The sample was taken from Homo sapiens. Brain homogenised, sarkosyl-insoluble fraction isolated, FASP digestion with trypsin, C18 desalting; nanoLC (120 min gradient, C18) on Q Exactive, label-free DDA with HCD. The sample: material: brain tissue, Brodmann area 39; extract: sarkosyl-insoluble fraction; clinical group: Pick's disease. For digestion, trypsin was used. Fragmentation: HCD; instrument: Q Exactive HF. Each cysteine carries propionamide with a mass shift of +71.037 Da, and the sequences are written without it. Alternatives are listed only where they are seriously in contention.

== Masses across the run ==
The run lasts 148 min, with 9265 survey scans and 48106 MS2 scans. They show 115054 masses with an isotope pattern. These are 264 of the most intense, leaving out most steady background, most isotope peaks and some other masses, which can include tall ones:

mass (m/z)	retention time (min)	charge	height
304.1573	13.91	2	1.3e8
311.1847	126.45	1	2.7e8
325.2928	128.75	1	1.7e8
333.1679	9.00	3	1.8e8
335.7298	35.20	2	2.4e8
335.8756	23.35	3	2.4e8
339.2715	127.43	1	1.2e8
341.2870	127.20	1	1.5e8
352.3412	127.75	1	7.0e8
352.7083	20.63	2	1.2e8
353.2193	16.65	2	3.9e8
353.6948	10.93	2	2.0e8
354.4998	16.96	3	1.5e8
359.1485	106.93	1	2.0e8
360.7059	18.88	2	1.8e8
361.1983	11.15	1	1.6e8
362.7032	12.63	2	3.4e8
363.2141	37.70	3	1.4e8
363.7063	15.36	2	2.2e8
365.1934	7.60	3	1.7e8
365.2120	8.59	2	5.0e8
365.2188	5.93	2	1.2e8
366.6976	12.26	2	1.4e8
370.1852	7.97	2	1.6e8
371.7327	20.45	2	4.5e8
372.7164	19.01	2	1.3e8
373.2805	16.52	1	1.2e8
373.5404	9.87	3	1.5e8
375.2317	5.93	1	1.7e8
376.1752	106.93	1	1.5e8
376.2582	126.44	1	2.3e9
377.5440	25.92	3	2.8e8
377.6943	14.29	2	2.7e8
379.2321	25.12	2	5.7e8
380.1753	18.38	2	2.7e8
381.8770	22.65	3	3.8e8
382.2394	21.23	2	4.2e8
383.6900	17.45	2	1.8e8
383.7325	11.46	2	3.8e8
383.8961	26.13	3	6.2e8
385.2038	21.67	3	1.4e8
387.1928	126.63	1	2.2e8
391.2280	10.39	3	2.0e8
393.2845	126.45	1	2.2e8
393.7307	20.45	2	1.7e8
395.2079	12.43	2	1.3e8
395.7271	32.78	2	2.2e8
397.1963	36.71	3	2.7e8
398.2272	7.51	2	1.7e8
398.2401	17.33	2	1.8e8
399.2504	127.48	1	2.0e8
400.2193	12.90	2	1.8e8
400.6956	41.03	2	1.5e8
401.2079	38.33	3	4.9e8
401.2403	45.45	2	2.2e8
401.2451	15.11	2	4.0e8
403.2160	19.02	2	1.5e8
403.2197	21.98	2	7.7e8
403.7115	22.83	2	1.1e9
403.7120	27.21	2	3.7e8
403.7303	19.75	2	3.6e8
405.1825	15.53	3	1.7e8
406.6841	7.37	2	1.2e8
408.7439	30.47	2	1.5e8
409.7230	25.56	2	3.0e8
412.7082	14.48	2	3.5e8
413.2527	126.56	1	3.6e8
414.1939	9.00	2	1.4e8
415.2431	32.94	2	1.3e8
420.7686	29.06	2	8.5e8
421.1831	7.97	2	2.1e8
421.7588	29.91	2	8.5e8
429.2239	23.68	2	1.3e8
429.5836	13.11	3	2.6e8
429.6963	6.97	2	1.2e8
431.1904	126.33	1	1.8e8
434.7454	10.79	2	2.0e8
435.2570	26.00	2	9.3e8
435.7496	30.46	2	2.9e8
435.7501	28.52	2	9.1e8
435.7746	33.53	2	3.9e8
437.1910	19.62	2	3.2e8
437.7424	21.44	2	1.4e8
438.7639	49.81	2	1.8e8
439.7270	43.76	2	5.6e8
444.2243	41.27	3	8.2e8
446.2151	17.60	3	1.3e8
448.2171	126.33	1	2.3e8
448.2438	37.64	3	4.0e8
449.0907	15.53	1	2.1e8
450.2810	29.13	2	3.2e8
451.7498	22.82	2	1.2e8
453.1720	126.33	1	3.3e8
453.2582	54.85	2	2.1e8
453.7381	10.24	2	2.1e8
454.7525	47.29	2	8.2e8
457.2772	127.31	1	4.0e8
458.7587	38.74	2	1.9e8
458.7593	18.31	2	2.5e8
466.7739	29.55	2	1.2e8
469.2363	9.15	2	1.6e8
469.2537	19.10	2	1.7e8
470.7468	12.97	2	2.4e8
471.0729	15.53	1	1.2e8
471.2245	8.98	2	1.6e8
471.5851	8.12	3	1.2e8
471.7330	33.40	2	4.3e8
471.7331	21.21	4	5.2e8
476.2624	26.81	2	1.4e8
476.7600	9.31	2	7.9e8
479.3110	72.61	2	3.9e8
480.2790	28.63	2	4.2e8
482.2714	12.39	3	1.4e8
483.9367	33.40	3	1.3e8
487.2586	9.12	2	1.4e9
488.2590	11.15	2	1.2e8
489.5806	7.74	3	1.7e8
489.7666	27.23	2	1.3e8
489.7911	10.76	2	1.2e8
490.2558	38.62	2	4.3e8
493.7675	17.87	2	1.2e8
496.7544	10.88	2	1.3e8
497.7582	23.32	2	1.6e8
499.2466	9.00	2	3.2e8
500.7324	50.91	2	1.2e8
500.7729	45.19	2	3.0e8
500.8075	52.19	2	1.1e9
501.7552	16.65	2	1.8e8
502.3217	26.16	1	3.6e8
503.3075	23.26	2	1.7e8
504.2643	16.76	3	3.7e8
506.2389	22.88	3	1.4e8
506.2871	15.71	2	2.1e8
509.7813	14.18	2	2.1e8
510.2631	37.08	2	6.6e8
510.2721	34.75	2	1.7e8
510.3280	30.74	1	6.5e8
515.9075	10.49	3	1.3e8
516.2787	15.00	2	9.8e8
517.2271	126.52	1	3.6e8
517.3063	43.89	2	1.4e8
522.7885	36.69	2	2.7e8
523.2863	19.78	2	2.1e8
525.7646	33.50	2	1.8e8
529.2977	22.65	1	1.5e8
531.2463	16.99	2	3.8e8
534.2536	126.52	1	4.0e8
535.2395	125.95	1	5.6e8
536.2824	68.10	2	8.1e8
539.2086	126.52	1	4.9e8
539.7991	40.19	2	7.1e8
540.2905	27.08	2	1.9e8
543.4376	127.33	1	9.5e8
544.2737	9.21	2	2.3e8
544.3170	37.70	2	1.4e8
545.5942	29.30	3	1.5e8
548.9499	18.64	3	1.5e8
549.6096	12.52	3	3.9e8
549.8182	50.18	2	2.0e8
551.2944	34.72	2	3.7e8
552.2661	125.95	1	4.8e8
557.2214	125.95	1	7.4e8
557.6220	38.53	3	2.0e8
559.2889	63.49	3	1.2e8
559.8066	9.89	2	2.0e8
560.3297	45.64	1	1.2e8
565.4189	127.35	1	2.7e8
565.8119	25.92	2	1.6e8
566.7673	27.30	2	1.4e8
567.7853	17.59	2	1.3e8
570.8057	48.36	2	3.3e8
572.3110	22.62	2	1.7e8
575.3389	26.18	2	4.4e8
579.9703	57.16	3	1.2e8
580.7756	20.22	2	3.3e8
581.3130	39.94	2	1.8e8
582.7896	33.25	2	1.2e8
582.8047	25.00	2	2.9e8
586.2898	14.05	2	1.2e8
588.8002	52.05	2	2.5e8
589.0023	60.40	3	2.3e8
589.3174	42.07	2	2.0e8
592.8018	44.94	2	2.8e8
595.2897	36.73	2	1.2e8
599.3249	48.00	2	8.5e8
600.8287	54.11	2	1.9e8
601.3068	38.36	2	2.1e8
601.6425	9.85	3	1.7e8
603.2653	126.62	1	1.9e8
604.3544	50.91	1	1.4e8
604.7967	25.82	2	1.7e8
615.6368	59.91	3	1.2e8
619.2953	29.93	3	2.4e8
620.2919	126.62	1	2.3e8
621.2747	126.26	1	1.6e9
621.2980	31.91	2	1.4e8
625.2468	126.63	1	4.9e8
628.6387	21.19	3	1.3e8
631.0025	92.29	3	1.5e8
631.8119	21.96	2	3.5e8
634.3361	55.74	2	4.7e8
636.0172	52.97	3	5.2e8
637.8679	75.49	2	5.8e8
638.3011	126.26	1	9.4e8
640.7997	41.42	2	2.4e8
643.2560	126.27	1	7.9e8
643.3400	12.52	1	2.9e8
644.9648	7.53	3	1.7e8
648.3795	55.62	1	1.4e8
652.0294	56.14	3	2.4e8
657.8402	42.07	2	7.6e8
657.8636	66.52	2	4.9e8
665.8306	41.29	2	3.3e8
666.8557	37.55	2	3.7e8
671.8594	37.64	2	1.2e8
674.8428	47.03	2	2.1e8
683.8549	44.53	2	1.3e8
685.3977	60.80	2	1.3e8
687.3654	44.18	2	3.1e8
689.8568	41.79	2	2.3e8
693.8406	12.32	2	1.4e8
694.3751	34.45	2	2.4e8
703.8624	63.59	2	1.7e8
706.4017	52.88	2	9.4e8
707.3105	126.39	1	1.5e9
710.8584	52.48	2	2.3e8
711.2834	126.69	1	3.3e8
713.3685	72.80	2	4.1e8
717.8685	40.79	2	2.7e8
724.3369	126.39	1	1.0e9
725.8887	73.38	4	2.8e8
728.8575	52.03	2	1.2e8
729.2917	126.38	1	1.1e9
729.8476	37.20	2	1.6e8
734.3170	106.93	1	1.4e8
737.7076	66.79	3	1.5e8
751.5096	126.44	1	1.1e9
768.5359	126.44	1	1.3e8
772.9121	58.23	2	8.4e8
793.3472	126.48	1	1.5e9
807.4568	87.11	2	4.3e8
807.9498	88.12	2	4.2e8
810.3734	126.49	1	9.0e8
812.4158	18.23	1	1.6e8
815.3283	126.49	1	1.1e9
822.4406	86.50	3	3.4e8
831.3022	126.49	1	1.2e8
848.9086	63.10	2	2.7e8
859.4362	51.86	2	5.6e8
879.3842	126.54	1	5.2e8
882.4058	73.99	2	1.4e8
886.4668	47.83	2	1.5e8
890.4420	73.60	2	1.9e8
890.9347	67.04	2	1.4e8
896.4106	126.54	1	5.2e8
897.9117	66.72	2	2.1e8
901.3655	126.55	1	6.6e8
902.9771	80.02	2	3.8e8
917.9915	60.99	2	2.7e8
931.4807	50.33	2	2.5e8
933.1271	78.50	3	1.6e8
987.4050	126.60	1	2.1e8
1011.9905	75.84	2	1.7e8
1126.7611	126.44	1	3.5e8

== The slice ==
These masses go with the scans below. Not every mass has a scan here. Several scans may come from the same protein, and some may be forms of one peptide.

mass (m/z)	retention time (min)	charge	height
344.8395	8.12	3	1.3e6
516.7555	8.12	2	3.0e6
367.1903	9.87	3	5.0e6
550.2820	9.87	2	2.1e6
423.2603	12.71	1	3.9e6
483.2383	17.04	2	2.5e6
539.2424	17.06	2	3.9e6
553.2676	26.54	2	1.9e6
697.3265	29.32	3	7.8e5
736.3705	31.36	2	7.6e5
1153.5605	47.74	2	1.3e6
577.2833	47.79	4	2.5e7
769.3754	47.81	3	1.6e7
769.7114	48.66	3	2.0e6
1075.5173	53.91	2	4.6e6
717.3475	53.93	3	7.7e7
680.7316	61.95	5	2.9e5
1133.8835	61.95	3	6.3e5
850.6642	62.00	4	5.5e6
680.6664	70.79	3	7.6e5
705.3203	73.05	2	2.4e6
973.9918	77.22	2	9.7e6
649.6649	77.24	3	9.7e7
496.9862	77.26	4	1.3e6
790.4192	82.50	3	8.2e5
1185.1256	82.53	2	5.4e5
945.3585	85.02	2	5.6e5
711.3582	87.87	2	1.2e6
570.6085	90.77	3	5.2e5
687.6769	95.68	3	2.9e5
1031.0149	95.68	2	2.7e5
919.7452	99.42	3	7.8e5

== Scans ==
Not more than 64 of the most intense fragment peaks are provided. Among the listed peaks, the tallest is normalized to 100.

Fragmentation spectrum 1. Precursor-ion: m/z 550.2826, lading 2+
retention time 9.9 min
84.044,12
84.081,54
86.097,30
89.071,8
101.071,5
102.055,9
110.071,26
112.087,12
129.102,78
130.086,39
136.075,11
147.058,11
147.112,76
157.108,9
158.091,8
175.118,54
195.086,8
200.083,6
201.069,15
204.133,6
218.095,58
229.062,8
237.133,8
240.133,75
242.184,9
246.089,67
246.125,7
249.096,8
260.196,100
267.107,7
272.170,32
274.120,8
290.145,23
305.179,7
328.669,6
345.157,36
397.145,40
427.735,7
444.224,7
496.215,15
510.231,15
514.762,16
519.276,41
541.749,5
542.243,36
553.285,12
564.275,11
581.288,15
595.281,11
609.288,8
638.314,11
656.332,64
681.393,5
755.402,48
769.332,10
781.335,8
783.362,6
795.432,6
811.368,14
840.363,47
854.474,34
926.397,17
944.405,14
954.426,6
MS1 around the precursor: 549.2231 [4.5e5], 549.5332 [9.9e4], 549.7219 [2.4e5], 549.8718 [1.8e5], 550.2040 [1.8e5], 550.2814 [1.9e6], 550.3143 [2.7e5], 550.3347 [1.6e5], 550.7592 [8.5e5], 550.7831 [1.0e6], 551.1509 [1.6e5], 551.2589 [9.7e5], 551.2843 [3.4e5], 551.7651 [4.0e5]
Peptide call: ACVVHGSDLK (0.99)
Assignments:
y2: 260.196
y1-18: 129.102
y1: 147.112
b2: 246.089
y6: 656.332
a2: 218.095
imm K-17: 84.081
y7: 755.402
b8: 840.363
y5: 519.276
internal HGSD: 397.145
y1-17: 130.086
b3: 345.157
y8: 854.474
imm L/I: 86.097
imm H: 110.071
y9^2+: 514.762
b5: 581.288
a5: 553.285
b6: 638.314
y2-18: 242.184
internal HG: 195.086
internal VH: 237.133
internal CV: 274.120
y8^2+: 427.735
internal CV-28: 246.125
b4: 444.224
y6^2+: 328.669

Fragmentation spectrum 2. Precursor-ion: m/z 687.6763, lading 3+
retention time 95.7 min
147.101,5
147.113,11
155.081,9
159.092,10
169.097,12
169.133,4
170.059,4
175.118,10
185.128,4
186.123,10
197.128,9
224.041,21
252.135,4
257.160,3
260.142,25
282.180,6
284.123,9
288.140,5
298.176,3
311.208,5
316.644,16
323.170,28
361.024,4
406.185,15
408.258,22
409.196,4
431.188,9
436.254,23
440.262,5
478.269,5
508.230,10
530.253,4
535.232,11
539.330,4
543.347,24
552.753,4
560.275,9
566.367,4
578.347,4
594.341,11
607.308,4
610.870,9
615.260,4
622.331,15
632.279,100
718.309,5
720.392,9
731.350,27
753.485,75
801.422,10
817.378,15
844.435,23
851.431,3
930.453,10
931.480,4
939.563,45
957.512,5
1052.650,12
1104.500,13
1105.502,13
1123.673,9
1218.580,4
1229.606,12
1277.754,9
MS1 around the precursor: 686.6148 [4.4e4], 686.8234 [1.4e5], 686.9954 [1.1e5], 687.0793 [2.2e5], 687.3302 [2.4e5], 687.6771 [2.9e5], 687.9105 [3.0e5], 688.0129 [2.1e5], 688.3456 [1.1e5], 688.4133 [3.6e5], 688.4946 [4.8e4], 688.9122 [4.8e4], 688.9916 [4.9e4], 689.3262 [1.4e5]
Peptide call: CLPGEFVSEALLVPEGCR (0.99)
Assignments:
y5: 632.279
y6: 731.350
a2: 260.142
y7: 844.435
y5^2+: 316.644
y3: 406.185
b7: 817.378
b10 isotope: 1105.502
b10: 1104.500
y4: 535.232
y1: 175.118
internal PGEF: 431.188
internal PGE: 284.123
b6: 718.309
b2: 288.140
y8: 957.512
y5-17: 615.260

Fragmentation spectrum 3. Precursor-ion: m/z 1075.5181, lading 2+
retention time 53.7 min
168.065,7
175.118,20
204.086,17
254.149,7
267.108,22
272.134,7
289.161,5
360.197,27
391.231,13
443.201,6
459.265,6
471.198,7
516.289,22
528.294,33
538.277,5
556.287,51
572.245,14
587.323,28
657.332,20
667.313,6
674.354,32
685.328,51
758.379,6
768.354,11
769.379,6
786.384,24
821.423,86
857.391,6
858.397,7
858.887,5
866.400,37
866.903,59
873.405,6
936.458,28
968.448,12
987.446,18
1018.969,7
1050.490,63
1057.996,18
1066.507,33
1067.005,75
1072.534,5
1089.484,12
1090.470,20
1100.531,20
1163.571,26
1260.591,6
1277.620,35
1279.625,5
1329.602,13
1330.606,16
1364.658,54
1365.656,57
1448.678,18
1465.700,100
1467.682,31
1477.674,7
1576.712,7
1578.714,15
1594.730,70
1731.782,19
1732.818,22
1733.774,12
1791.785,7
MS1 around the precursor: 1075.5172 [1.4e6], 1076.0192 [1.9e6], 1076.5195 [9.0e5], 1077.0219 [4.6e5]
Peptide call: LTGFHETSNINDFSAGVANR (0.99)
Assignments:
y14: 1465.700
y8: 821.423
precursor-17^2+: 1067.005
y15: 1594.730
y10: 1050.490
y16^2+ isotope: 866.903
y13 isotope: 1365.656
y13: 1364.658
b5: 556.287
b6: 685.328
y16^2+: 866.400
y12: 1277.620
precursor-18^2+: 1066.507
a5: 528.294
y7: 674.354
y6: 587.323
y9: 936.458
y3: 360.197
y11: 1163.571
b7: 786.384
internal HE: 267.108
y5: 516.289
b10: 1100.531
y7-17: 657.332
y1: 175.118
y16: 1731.782
b9: 987.446
y14-17: 1448.678
b12 isotope: 1330.606
b12: 1329.602
y18^2+: 968.448
b7-18: 768.354
y2-17: 272.134
internal GFHE: 471.198
y19^2+: 1018.969
y15-18: 1576.712
b3-18: 254.149
y16-18^2+: 857.391
y12-17: 1260.591
b6-18: 667.313
internal TGFH: 443.201
a7: 758.379
y4: 459.265
b8: 873.405
a10: 1072.534
y2: 289.161
b5-18: 538.277

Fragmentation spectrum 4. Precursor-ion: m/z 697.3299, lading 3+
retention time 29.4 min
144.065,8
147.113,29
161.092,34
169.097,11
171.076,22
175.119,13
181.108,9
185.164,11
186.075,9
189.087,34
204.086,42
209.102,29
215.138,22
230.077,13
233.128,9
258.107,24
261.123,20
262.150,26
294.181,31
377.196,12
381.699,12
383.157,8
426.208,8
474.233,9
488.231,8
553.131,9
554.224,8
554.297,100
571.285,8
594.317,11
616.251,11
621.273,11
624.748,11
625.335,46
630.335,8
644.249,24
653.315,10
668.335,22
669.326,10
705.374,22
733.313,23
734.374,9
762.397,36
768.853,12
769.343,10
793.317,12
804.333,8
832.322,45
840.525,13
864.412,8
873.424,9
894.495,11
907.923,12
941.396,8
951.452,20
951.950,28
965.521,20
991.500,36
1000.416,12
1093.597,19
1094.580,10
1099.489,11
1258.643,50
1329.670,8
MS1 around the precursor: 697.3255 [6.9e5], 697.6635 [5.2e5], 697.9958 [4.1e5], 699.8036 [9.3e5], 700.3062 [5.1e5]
Peptide call: STSSSCHAPAVTQHAPYFK (0.99)
Assignments:
y4: 554.297
y11: 1258.643
y5: 625.335
b8: 832.322
y6: 762.397
y8: 991.500
b2: 189.087
a2: 161.092
y2: 294.181
y1: 147.113
internal HA: 209.102
y17^2+ isotope: 951.950
b3-18: 258.107
b2-18: 171.076
y17^2+: 951.452
internal PY: 261.123
y16^2+: 907.923
b10: 1000.416
internal HAPA: 377.196
b15^2+: 768.853
y6^2+: 381.699
internal AP: 169.097
b11: 1099.489
internal PY-28: 233.128
y7-17: 873.424
internal HA-28: 181.108
a8: 804.333
y15^2+: 864.412
y12: 1329.670

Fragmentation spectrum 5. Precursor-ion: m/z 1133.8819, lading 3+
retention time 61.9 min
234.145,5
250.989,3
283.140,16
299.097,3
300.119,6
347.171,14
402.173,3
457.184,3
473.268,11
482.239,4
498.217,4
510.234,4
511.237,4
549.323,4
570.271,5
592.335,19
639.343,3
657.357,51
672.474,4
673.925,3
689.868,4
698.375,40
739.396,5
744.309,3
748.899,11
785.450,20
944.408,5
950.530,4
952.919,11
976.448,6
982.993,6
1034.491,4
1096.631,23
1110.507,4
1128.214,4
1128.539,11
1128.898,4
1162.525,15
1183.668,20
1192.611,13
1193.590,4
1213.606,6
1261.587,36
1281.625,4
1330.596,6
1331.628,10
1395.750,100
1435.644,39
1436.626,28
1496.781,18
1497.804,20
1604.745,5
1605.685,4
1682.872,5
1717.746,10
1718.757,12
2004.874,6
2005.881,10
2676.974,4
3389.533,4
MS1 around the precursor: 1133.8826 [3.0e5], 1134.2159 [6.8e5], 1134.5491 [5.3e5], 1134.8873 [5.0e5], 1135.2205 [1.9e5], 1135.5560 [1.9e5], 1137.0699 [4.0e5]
Peptide call: AFQYVETHGEVCPANWTPDSPTIKPSPAASK (0.99)
Assignments:
y14: 1395.750
y7: 657.357
y14^2+: 698.375
b12: 1435.644
b11: 1261.587
y11: 1096.631
y8: 785.450
y12: 1183.668
y12^2+: 592.335
y15: 1496.781
internal PAN: 283.140
b10: 1162.525
b3: 347.171
b15 isotope: 1718.757
y15^2+: 748.899
y5: 473.268
precursor-17^3+ isotope: 1128.539
b15: 1717.746
y25^2+: 1331.628
b17 isotope: 2005.881
y19^2+: 982.993
internal PDS: 300.119
b17: 2004.874
b8: 976.448
y16: 1682.872
y2: 234.145
precursor-17^3+: 1128.214
y14-17^2+: 689.868
internal PDSPT: 498.217
b4: 510.234
a4: 482.239
y7-18: 639.343
internal CPAN: 457.184
internal NWT: 402.173

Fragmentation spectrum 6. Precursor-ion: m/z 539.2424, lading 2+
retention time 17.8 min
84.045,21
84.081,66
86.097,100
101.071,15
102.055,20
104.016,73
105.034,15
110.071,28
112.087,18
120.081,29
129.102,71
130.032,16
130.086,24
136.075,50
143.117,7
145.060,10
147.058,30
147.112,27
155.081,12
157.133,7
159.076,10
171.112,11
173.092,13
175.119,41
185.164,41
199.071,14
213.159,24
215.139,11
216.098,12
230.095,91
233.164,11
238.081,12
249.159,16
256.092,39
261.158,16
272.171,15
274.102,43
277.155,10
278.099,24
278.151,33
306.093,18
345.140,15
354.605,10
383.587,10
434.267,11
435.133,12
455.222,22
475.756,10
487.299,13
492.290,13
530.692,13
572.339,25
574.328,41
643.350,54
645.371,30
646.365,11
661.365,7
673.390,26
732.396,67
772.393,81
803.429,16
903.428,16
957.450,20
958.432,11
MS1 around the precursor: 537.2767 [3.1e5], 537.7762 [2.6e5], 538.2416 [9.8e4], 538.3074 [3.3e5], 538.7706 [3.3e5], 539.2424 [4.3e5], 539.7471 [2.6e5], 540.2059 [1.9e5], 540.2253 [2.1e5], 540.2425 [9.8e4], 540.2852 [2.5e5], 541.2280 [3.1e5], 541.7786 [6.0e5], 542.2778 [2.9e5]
Peptide call: CMEGGLSGPR (0.99)
Assignments:
imm L/I: 86.097
y8: 772.393
y7: 643.350
y1: 175.119
a1: 147.058
a2: 278.099
imm E-18: 84.045
imm E: 102.055
imm R-17: 112.087
b2: 306.093
y9: 903.428
y2: 272.171
b3: 435.133

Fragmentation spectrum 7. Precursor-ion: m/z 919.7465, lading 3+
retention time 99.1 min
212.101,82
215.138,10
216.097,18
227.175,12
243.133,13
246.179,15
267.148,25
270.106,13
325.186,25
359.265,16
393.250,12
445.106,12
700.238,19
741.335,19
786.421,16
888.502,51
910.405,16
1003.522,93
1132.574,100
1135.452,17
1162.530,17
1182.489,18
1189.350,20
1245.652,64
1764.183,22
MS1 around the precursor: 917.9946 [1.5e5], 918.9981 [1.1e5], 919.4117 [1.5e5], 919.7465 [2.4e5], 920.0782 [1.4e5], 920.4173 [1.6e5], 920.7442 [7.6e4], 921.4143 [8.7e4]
Peptide call: no reliable match

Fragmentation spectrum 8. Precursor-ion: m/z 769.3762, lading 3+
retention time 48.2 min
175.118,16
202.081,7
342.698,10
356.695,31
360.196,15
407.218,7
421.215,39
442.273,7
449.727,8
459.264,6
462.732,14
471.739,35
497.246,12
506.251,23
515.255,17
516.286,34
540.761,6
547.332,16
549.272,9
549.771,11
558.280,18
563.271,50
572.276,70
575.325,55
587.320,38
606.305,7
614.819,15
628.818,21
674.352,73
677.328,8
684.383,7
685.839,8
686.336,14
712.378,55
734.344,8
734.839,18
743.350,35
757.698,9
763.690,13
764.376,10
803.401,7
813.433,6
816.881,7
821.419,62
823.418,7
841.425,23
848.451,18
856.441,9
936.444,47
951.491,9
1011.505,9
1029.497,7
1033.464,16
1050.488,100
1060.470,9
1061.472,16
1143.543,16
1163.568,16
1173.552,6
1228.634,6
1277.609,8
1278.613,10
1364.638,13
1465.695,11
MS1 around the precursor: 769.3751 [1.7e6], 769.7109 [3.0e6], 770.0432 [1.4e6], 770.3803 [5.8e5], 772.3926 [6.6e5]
Against scan 3, this peptide measures about 156.09 Da heavier. The peaks in common include that scan's y7, y8, y9, y10, y11, y12, y13 and y14. Shifted by that mass: scan 3's b5 to 712.378 (b6 here), b6 to 841.425 (b7 here), b8 to 1029.497 (b9 here), b9 to 1143.543 (b10 here).
Peptide call: RLTGFHETSNINDFSAGVANR (0.90)
Assignments:
y10: 1050.488
y7: 674.352
b10^2+: 572.276
y8: 821.419
b5: 575.325
b6: 712.378
b10-18^2+: 563.271
y9: 936.444
b7^2+: 421.215
y6: 587.320
b13^2+: 743.350
b8^2+: 471.739
y5: 516.286
b6^2+: 356.695
b7: 841.425
b9-18^2+: 506.251
b11^2+: 628.818
b13-17^2+: 734.839
b9^2+: 515.255
y10-17: 1033.464
a5: 547.332
y1: 175.118
b10: 1143.543
y11: 1163.568
y3: 360.196
b8-18^2+: 462.732
y13: 1364.638
y14: 1465.695
y12 isotope: 1278.613
y12: 1277.609
b13-18^2+: 734.344
b12-17^2+: 677.328
b12^2+: 685.839
y8-18: 803.401
b7-18: 823.418
b14^2+: 816.881
a6: 684.383
internal SN: 202.081
b9: 1029.497
y4: 459.264
a7: 813.433

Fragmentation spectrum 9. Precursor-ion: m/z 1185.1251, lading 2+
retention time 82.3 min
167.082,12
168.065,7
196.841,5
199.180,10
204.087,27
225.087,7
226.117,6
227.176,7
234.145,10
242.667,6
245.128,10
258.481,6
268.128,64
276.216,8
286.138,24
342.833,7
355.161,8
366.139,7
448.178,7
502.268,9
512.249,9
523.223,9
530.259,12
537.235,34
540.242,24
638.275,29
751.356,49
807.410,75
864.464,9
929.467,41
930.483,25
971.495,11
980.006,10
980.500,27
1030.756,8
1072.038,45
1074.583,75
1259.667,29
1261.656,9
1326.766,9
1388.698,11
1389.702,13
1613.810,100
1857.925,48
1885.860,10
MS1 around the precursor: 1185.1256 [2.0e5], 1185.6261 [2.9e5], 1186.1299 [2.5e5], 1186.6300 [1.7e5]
Peptide call: IIPSTPFPQEGQPLILTCESK (0.99)
Assignments:
y14: 1613.810
y14^2+: 807.410
y9: 1074.583
internal PST-18: 268.128
y6: 751.356
y16: 1857.925
y19^2+: 1072.038
y16^2+: 929.467
y4: 537.235
y11: 1259.667
y5: 638.275
internal PST: 286.138
internal PQEGQ: 540.242
y12 isotope: 1389.702
internal PSTPF: 530.259
y12: 1388.698
y17-17^2+: 971.495
internal PF: 245.128
a2: 199.180
y2: 234.145
y17^2+: 980.006
y7: 864.464
internal ILTC: 502.268
internal PQE: 355.161
b2: 227.176
internal PQ: 226.117

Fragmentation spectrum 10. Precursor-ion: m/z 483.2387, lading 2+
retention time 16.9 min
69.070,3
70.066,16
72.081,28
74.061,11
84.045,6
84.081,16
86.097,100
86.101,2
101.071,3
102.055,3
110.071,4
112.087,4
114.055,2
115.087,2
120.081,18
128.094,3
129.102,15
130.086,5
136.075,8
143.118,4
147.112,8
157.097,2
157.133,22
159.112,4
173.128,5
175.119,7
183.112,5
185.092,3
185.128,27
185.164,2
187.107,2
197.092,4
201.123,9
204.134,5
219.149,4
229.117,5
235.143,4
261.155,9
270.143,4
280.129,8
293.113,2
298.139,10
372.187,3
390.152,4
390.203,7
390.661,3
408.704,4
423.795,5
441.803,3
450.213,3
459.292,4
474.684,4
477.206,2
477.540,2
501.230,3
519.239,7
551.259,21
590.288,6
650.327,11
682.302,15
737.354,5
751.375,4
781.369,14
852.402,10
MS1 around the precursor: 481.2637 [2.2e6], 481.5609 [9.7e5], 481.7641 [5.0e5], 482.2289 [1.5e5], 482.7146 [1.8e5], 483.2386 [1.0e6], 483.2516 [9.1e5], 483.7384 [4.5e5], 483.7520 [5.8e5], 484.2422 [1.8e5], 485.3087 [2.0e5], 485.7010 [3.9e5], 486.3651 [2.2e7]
Peptide call: [Acetyl]-ATTVTCTR (0.95)
Assignments:
imm V: 72.081
y4: 551.259
imm T: 74.061
y5: 650.327
b3-18: 298.139
y1: 175.119
imm R-17: 112.087
y6: 751.375
b2-18: 197.092
y3: 450.213
a2: 187.107
b1: 114.055
Another precursor seems to contribute: IAVYEEGGK (2+), giving y1 147.112, b2 185.128, y2 204.134, y3 261.155, y5 519.239, y6 682.302, y7 781.369

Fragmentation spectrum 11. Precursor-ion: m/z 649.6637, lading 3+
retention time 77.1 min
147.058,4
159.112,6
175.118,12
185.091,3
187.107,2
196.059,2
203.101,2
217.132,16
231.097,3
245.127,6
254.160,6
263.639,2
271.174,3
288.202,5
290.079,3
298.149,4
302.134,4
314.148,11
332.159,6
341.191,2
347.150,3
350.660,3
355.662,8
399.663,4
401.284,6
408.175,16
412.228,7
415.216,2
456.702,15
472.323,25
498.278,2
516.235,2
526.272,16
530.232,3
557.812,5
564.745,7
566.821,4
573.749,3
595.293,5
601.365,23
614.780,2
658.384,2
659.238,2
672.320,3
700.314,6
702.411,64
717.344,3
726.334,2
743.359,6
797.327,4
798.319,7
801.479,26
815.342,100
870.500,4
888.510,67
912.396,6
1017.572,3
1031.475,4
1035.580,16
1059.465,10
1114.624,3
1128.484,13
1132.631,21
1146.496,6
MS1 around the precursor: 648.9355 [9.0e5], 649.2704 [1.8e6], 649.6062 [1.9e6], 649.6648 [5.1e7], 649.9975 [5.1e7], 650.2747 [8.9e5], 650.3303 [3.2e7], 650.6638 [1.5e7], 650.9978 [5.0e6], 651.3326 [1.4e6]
Peptide call: RPSANCDPFSVTEALIR (0.99)
Assignments:
b7: 815.342
y8: 888.510
y6: 702.411
y7: 801.479
y4: 472.323
y5: 601.365
y10: 1132.631
b7^2+: 408.175
b5: 526.272
y9: 1035.580
internal PF-28: 217.132
b8^2+: 456.702
b10-18: 1128.484
y1: 175.118
internal PFS-18: 314.148
b9: 1059.465
b7-17: 798.319
b10-18^2+: 564.745
b4: 412.228
b6: 700.314
b10: 1146.496
b2: 254.160
b8: 912.396
internal SV-28: 159.112
y3: 401.284
internal PFS: 332.159
internal PF: 245.127
y2: 288.202
y10-18^2+: 557.812
b7-17^2+: 399.663
a9: 1031.475
y10^2+: 566.821
internal TEA: 302.134
b7-18: 797.327
y8-18: 870.500
a6: 672.320
b10^2+: 573.749
y9-18: 1017.572
internal CD: 290.079
y2-17: 271.174
b6^2+: 350.660
internal TE: 231.097
internal PS: 185.091
b9^2+: 530.232
y10-18: 1114.624
internal TE-28: 203.101
a5: 498.278
b5^2+: 263.639
b3: 341.191
internal SV: 187.107
internal PSANCD: 659.238
internal TEAL: 415.216

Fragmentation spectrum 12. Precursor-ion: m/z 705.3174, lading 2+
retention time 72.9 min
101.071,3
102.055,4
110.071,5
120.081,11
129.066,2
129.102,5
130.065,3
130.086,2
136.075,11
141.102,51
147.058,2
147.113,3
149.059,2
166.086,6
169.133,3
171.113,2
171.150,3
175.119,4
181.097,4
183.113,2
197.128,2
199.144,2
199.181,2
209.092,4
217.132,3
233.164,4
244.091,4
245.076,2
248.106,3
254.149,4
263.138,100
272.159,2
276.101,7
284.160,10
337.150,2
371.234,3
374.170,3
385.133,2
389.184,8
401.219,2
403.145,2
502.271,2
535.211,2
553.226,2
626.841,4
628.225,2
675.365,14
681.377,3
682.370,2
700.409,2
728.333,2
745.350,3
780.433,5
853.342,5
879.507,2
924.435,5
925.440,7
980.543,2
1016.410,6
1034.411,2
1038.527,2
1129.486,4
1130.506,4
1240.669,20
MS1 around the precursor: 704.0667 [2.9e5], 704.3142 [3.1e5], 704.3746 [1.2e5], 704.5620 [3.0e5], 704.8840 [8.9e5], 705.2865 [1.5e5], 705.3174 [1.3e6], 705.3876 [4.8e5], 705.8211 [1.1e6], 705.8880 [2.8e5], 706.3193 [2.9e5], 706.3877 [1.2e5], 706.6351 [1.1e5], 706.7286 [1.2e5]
Peptide call: TCLLNETGDEPF (0.99)
Assignments:
y2: 263.138
imm F: 120.081
b3: 389.184
b2: 276.101
y1: 166.086
imm E: 102.055
b10-18: 1129.486
y3-18: 374.170
a2: 248.106
b6: 745.350
b4: 502.271
b6-17: 728.333
internal CLL: 401.219
internal ETGD: 403.145

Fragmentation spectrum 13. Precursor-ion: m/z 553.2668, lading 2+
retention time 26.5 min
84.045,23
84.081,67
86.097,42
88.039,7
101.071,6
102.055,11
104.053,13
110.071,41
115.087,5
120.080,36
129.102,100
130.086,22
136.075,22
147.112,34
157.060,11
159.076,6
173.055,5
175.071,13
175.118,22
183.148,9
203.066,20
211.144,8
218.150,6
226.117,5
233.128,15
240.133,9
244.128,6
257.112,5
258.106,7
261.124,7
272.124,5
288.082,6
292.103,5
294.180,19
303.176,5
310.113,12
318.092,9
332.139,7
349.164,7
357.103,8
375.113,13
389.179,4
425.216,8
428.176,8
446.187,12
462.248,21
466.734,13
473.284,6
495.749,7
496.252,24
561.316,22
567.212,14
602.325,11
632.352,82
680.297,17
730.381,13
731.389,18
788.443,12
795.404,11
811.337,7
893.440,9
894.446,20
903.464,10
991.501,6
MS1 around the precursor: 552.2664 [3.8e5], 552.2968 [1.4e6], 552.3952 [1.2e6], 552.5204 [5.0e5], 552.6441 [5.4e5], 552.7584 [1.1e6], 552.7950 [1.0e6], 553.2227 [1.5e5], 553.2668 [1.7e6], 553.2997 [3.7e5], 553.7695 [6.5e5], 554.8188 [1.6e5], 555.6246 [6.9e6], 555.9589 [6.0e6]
Peptide call: SDDGVAVICR (0.99)
Assignments:
y5: 632.352
imm L/I: 86.097
y1: 175.118
y4: 561.316
y3: 462.248
b2: 203.066
b4: 375.113
a2: 175.071
y7: 788.443
y8: 903.464
b3: 318.092
b4-18: 357.103
y2-17: 332.139
y2: 349.164
imm D: 88.039
internal DDG: 288.082
internal DGV: 272.124
Another precursor seems to contribute: LPYQEAVQR (2+), giving b2 211.144, y2 303.176, y4 473.284, y5 602.325, y6 730.381, y7 893.440

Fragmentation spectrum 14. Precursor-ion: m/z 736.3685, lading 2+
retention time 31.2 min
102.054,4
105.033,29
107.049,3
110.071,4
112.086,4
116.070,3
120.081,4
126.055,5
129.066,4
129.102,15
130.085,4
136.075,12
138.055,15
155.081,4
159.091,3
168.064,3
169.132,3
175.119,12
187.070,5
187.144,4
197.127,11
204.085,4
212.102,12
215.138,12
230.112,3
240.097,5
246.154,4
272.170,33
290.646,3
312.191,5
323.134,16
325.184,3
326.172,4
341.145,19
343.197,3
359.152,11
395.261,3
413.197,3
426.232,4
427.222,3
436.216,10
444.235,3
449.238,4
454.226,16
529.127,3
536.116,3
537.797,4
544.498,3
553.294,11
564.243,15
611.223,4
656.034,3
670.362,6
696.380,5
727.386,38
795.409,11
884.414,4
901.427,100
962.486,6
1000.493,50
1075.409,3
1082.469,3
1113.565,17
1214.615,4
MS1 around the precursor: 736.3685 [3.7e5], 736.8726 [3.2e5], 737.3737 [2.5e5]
Peptide call: EGATLVCGGNQVPR (0.99)
Assignments:
y8: 901.427
y9: 1000.493
y7: 727.386
y2: 272.170
b4-18: 341.145
y10: 1113.565
b5-18: 454.226
y1: 175.119
internal TL: 215.138
b4: 359.152
b6-18: 553.294
internal VP: 197.127
y6: 670.362
b2: 187.070
b3-18: 240.097
y11: 1214.615
internal TL-28: 187.144
internal GA: 129.066
y8-17: 884.414
a1: 102.054
imm R-17: 112.086
a3: 230.112
internal QVP: 325.184
internal GATL: 343.197
internal VP-28: 169.132

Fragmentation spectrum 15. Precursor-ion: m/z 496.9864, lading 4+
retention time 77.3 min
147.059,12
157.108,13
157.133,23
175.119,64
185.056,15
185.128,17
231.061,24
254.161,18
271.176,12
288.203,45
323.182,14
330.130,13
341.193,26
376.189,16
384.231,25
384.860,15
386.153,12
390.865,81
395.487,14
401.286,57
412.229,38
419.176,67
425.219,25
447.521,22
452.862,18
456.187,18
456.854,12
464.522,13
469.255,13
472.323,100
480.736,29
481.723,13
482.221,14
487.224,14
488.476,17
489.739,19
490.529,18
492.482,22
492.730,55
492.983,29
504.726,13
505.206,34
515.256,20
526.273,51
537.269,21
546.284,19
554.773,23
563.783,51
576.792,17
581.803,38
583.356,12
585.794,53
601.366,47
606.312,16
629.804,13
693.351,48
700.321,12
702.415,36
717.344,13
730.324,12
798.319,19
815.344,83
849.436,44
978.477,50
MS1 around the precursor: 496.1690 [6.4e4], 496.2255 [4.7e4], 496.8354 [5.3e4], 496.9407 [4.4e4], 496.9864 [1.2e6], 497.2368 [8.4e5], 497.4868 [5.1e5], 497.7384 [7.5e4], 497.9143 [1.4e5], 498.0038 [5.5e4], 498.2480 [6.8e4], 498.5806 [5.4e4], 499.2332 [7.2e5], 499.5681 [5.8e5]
Peptide call: no reliable match

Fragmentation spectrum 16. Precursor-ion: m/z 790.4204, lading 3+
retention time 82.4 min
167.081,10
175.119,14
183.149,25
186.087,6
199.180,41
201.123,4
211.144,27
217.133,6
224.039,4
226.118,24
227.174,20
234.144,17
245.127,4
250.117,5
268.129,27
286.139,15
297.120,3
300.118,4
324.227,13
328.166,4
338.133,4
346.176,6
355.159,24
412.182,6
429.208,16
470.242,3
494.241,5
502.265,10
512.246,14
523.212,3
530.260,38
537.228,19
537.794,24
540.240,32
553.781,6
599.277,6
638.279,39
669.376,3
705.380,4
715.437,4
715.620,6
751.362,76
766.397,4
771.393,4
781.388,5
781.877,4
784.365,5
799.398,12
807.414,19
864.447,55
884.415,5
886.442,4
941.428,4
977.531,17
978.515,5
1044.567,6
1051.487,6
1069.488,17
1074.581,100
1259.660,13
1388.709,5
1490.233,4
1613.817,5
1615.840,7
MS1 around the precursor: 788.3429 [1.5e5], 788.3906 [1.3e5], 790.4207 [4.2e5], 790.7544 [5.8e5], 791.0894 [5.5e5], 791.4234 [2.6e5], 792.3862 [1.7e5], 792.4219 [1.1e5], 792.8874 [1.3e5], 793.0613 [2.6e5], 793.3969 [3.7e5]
The same neutral mass as scan 9, in a different charge state and at about the same time. The peaks in common include scan 9's y5, y6, y7, y9, y11, y12, y14 and y14^2+.
Peptide call: IIPSTPFPQEGQPLILTCESK (0.99)
Assignments:
y9: 1074.581
y6: 751.362
y7: 864.447
a2: 199.180
y5: 638.279
internal PSTPF: 530.260
internal PQEGQ: 540.240
internal PST-18: 268.129
internal IP: 211.144
internal IP-28: 183.149
internal PQ: 226.118
y9^2+: 537.794
internal PQE: 355.159
b2: 227.174
y14^2+: 807.414
y4: 537.228
y8: 977.531
y2: 234.144
internal PST: 286.139
y11: 1259.660
b3: 324.227
internal ILTC: 502.265
internal PFPQE: 599.277
internal PQEG: 412.182
internal PF-28: 217.133
internal TPF: 346.176
internal GQ: 186.087
y12: 1388.709
y14: 1613.817
internal PF: 245.127
internal TPF-18: 328.166
internal PFPQ: 470.242

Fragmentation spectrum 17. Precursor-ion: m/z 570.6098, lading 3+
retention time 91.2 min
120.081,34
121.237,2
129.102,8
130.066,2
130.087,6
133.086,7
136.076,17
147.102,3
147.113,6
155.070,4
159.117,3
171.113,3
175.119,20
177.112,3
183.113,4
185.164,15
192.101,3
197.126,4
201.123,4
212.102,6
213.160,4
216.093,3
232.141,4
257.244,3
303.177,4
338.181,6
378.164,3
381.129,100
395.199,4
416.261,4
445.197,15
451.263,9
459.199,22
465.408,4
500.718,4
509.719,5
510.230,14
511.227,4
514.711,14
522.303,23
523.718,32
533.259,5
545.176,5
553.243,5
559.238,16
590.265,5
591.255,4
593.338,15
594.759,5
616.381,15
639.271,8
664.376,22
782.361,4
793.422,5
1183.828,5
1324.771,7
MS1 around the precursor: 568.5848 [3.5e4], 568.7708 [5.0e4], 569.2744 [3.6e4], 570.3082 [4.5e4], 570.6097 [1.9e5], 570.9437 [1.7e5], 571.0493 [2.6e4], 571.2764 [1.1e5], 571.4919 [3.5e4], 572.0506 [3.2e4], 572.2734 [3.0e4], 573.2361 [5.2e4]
Peptide call: no reliable match

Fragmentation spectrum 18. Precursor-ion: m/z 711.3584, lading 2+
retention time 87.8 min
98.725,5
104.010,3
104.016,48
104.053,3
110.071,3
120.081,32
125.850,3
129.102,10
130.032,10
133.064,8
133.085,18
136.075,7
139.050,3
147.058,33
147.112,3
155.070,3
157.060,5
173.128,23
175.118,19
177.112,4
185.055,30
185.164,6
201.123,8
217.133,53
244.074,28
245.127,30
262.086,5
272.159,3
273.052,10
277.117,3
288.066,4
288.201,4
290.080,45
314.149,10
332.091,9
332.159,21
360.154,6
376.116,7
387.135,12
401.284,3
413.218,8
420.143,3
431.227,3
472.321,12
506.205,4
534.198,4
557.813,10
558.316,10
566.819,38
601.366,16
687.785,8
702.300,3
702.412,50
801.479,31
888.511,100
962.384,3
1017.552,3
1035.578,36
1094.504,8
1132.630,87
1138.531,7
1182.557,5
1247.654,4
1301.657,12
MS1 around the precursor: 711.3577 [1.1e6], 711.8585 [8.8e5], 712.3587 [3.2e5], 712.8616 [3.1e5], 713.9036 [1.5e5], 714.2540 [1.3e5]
Relative to scan 11, this peptide measures about 525.27 Da lighter. The peaks in common include that scan's y4, y5, y6, y7, y8, y9, y10 and y10^2+. Moved by the same mass: that scan's b7 to 290.080 (b2 here), b8 to 387.135 (b3 here), b9 to 534.198 (b4 here).
Peptide call: CDPFSVTEALIR (0.99)
Assignments:
y8: 888.511
y10: 1132.630
internal PF-28: 217.133
y6: 702.412
b2: 290.080
y10^2+: 566.819
y9: 1035.578
a1: 147.058
imm F: 120.081
y7: 801.479
internal PF: 245.127
internal VT-28: 173.128
internal PFS: 332.159
y1: 175.118
y5: 601.366
y4: 472.321
b3: 387.135
internal PFS-18: 314.149
y10-18^2+ isotope: 558.316
y10-18^2+: 557.813
internal VT: 201.123
internal DPF: 360.154
a2: 262.086
b4: 534.198
a4: 506.205
y2: 288.201
y11: 1247.654
y3: 401.284
internal PFSV: 431.227

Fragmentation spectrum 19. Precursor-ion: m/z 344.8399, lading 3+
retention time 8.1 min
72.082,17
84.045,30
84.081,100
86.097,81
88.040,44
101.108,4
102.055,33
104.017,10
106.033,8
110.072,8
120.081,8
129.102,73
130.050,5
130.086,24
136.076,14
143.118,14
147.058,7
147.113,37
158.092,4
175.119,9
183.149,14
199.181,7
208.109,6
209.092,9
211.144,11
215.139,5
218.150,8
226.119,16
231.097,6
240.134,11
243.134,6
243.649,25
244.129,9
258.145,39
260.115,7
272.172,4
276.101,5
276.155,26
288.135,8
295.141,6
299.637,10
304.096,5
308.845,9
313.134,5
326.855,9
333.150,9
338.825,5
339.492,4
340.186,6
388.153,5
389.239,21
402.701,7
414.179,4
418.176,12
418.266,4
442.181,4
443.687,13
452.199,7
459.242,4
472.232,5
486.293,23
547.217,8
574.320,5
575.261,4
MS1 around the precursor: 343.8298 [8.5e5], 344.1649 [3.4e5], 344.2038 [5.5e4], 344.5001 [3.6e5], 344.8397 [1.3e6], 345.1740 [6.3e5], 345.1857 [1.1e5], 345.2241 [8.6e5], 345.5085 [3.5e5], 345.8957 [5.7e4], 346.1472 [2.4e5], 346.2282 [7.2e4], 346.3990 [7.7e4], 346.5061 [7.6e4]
Peptide call: DKCEPLEK (0.99)
Assignments:
imm K-17: 84.081
imm L/I: 86.097
y1-18: 129.102
a1: 88.040
y2-18: 258.145
y1: 147.113
imm E: 102.055
imm E-18: 84.045
y2: 276.155
y4^2+: 243.649
y1-17: 130.086
y4: 486.293
y3: 389.239
b2-18: 226.119
b3: 418.176
b2: 244.129
b4: 547.217
internal EPL: 340.186
y7^2+: 459.242
imm K: 101.108

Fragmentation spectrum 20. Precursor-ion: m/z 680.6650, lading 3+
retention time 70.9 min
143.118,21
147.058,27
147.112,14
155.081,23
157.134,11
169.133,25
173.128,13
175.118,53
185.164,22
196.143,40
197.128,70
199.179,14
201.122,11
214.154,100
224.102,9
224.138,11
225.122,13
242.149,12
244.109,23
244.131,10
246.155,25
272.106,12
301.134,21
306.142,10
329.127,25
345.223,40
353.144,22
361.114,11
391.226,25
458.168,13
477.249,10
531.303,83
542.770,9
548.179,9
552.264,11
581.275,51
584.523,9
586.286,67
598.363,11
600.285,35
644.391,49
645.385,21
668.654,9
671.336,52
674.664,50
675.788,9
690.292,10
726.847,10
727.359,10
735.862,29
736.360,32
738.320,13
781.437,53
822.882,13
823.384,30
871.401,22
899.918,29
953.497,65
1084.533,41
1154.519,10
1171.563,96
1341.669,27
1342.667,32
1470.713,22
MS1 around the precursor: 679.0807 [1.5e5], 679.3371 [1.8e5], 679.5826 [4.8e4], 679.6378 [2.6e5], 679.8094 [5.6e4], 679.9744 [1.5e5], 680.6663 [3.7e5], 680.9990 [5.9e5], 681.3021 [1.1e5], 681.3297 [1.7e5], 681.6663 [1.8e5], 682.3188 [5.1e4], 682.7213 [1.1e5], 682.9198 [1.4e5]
Peptide call: QIGPCEGISMGDHLWVAR (0.99)
Assignments:
a2: 214.154
y10: 1171.563
y4: 531.303
y10^2+: 586.286
y8: 953.497
y1: 175.118
y6: 781.437
y12^2+: 671.336
y15^3+: 581.275
precursor-18^3+: 674.664
y5: 644.391
y9: 1084.533
y3: 345.223
y16^3+: 600.285
y13^2+ isotope: 736.360
y12 isotope: 1342.667
y13^2+: 735.862
y16^2+: 899.918
y12: 1341.669
y6^2+: 391.226
y2: 246.155
internal GPC: 329.127
internal GP: 155.081
internal PC-28: 244.109
y13: 1470.713
y15^2+: 871.401
b7-18: 738.320
b2-17: 225.122
internal IS-28: 173.128
y14^2+: 822.882
internal GPCE: 458.168
b2: 242.149
internal PC: 272.106
internal IS: 201.122
b5-18: 552.264
internal CEG: 361.114
b2-18: 224.138
y13-18^2+: 726.847
b13-17^2+: 690.292
y8^2+: 477.249
y9^2+: 542.770

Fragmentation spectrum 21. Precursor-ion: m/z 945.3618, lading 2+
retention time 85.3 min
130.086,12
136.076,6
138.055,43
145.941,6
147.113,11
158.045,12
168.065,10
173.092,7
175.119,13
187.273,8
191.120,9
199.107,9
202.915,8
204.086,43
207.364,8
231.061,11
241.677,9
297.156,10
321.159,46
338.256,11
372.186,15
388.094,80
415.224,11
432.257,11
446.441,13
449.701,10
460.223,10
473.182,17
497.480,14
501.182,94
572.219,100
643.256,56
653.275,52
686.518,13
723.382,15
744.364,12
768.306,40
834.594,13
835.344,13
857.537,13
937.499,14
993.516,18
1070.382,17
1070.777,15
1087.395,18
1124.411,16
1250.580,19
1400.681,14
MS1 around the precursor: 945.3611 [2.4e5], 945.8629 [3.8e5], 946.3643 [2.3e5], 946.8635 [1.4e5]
Peptide call: none found

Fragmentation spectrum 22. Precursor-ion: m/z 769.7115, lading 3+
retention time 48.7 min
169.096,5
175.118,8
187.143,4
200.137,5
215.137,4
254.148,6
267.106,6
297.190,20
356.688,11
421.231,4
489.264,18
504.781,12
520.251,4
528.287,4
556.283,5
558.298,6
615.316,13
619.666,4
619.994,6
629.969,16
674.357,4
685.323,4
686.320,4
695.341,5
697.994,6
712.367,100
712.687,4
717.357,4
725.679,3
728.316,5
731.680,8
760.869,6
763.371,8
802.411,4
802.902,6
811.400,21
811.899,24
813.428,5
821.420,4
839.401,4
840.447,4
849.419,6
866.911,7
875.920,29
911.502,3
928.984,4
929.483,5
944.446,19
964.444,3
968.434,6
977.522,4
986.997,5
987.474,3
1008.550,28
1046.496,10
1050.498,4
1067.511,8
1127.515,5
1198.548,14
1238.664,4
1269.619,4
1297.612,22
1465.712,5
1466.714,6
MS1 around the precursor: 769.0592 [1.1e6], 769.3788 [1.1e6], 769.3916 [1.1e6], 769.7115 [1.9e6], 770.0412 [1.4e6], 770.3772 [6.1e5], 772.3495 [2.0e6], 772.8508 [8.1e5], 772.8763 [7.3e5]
Peptide call: unknown

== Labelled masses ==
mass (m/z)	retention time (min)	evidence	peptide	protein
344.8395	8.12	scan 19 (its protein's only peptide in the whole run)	DKCEPLEK	ORM2 (or a close relative) (rests on one peptide)
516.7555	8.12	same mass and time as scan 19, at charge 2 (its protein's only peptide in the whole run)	DKCEPLEK	ORM2 (or a close relative) (rests on one peptide)
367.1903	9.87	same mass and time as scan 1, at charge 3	ACVVHGSDLK	ATP1A1 (or a close relative)
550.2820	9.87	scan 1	ACVVHGSDLK	ATP1A1 (or a close relative)
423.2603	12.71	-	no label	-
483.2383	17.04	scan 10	[Acetyl]-ATTVTCTR	CAMK2B
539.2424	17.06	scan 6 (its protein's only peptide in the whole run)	CMEGGLSGPR	MEGF8 (rests on one peptide)
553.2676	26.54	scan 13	SDDGVAVICR	CADM2
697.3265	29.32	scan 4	STSSSCHAPAVTQHAPYFK	PRDX3
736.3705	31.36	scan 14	EGATLVCGGNQVPR	ALDH1L1
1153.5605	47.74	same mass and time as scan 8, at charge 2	RLTGFHETSNINDFSAGVANR	GLUL
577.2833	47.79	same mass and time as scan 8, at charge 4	RLTGFHETSNINDFSAGVANR	GLUL
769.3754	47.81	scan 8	RLTGFHETSNINDFSAGVANR	GLUL
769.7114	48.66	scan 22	no label	-
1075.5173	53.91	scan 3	LTGFHETSNINDFSAGVANR	GLUL
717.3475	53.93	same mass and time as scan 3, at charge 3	LTGFHETSNINDFSAGVANR	GLUL
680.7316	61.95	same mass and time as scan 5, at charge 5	AFQYVETHGEVCPANWTPDSPTIKPSPAASK	PRDX3
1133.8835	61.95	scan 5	AFQYVETHGEVCPANWTPDSPTIKPSPAASK	PRDX3
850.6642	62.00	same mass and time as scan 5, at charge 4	AFQYVETHGEVCPANWTPDSPTIKPSPAASK	PRDX3
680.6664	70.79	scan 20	QIGPCEGISMGDHLWVAR	GLUL
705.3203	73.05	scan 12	TCLLNETGDEPF	GLUL
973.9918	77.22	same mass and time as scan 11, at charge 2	RPSANCDPFSVTEALIR	GLUL
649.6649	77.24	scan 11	RPSANCDPFSVTEALIR	GLUL
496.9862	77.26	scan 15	no label	-
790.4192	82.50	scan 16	IIPSTPFPQEGQPLILTCESK	CADM2
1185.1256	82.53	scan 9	IIPSTPFPQEGQPLILTCESK	CADM2
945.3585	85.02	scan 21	no label	-
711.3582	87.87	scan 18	CDPFSVTEALIR	GLUL
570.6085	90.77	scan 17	no label	-
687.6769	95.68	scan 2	CLPGEFVSEALLVPEGCR	APLP1
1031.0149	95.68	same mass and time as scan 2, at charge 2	CLPGEFVSEALLVPEGCR	APLP1
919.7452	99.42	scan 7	no label	-

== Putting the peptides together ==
- Scans 3, 8, 11, 12, 18 and 20: 6 peptides of Glutamine synthetase (GLUL, P15104). These scans cover residues 205-222, 299-319 and 341-369 of its 373 residues.
- Scans 4 and 5: 2 peptides of Thioredoxin-dependent peroxide reductase, mitochondrial (PRDX3, P30048). These scans cover residues 55-73 and 218-248 of its 256 residues.
- Scans 9, 13 and 16: 2 peptides of Cell adhesion molecule 2 (CADM2, Q8N3J6). These scans cover residues 195-204 and 231-251 of its 435 residues.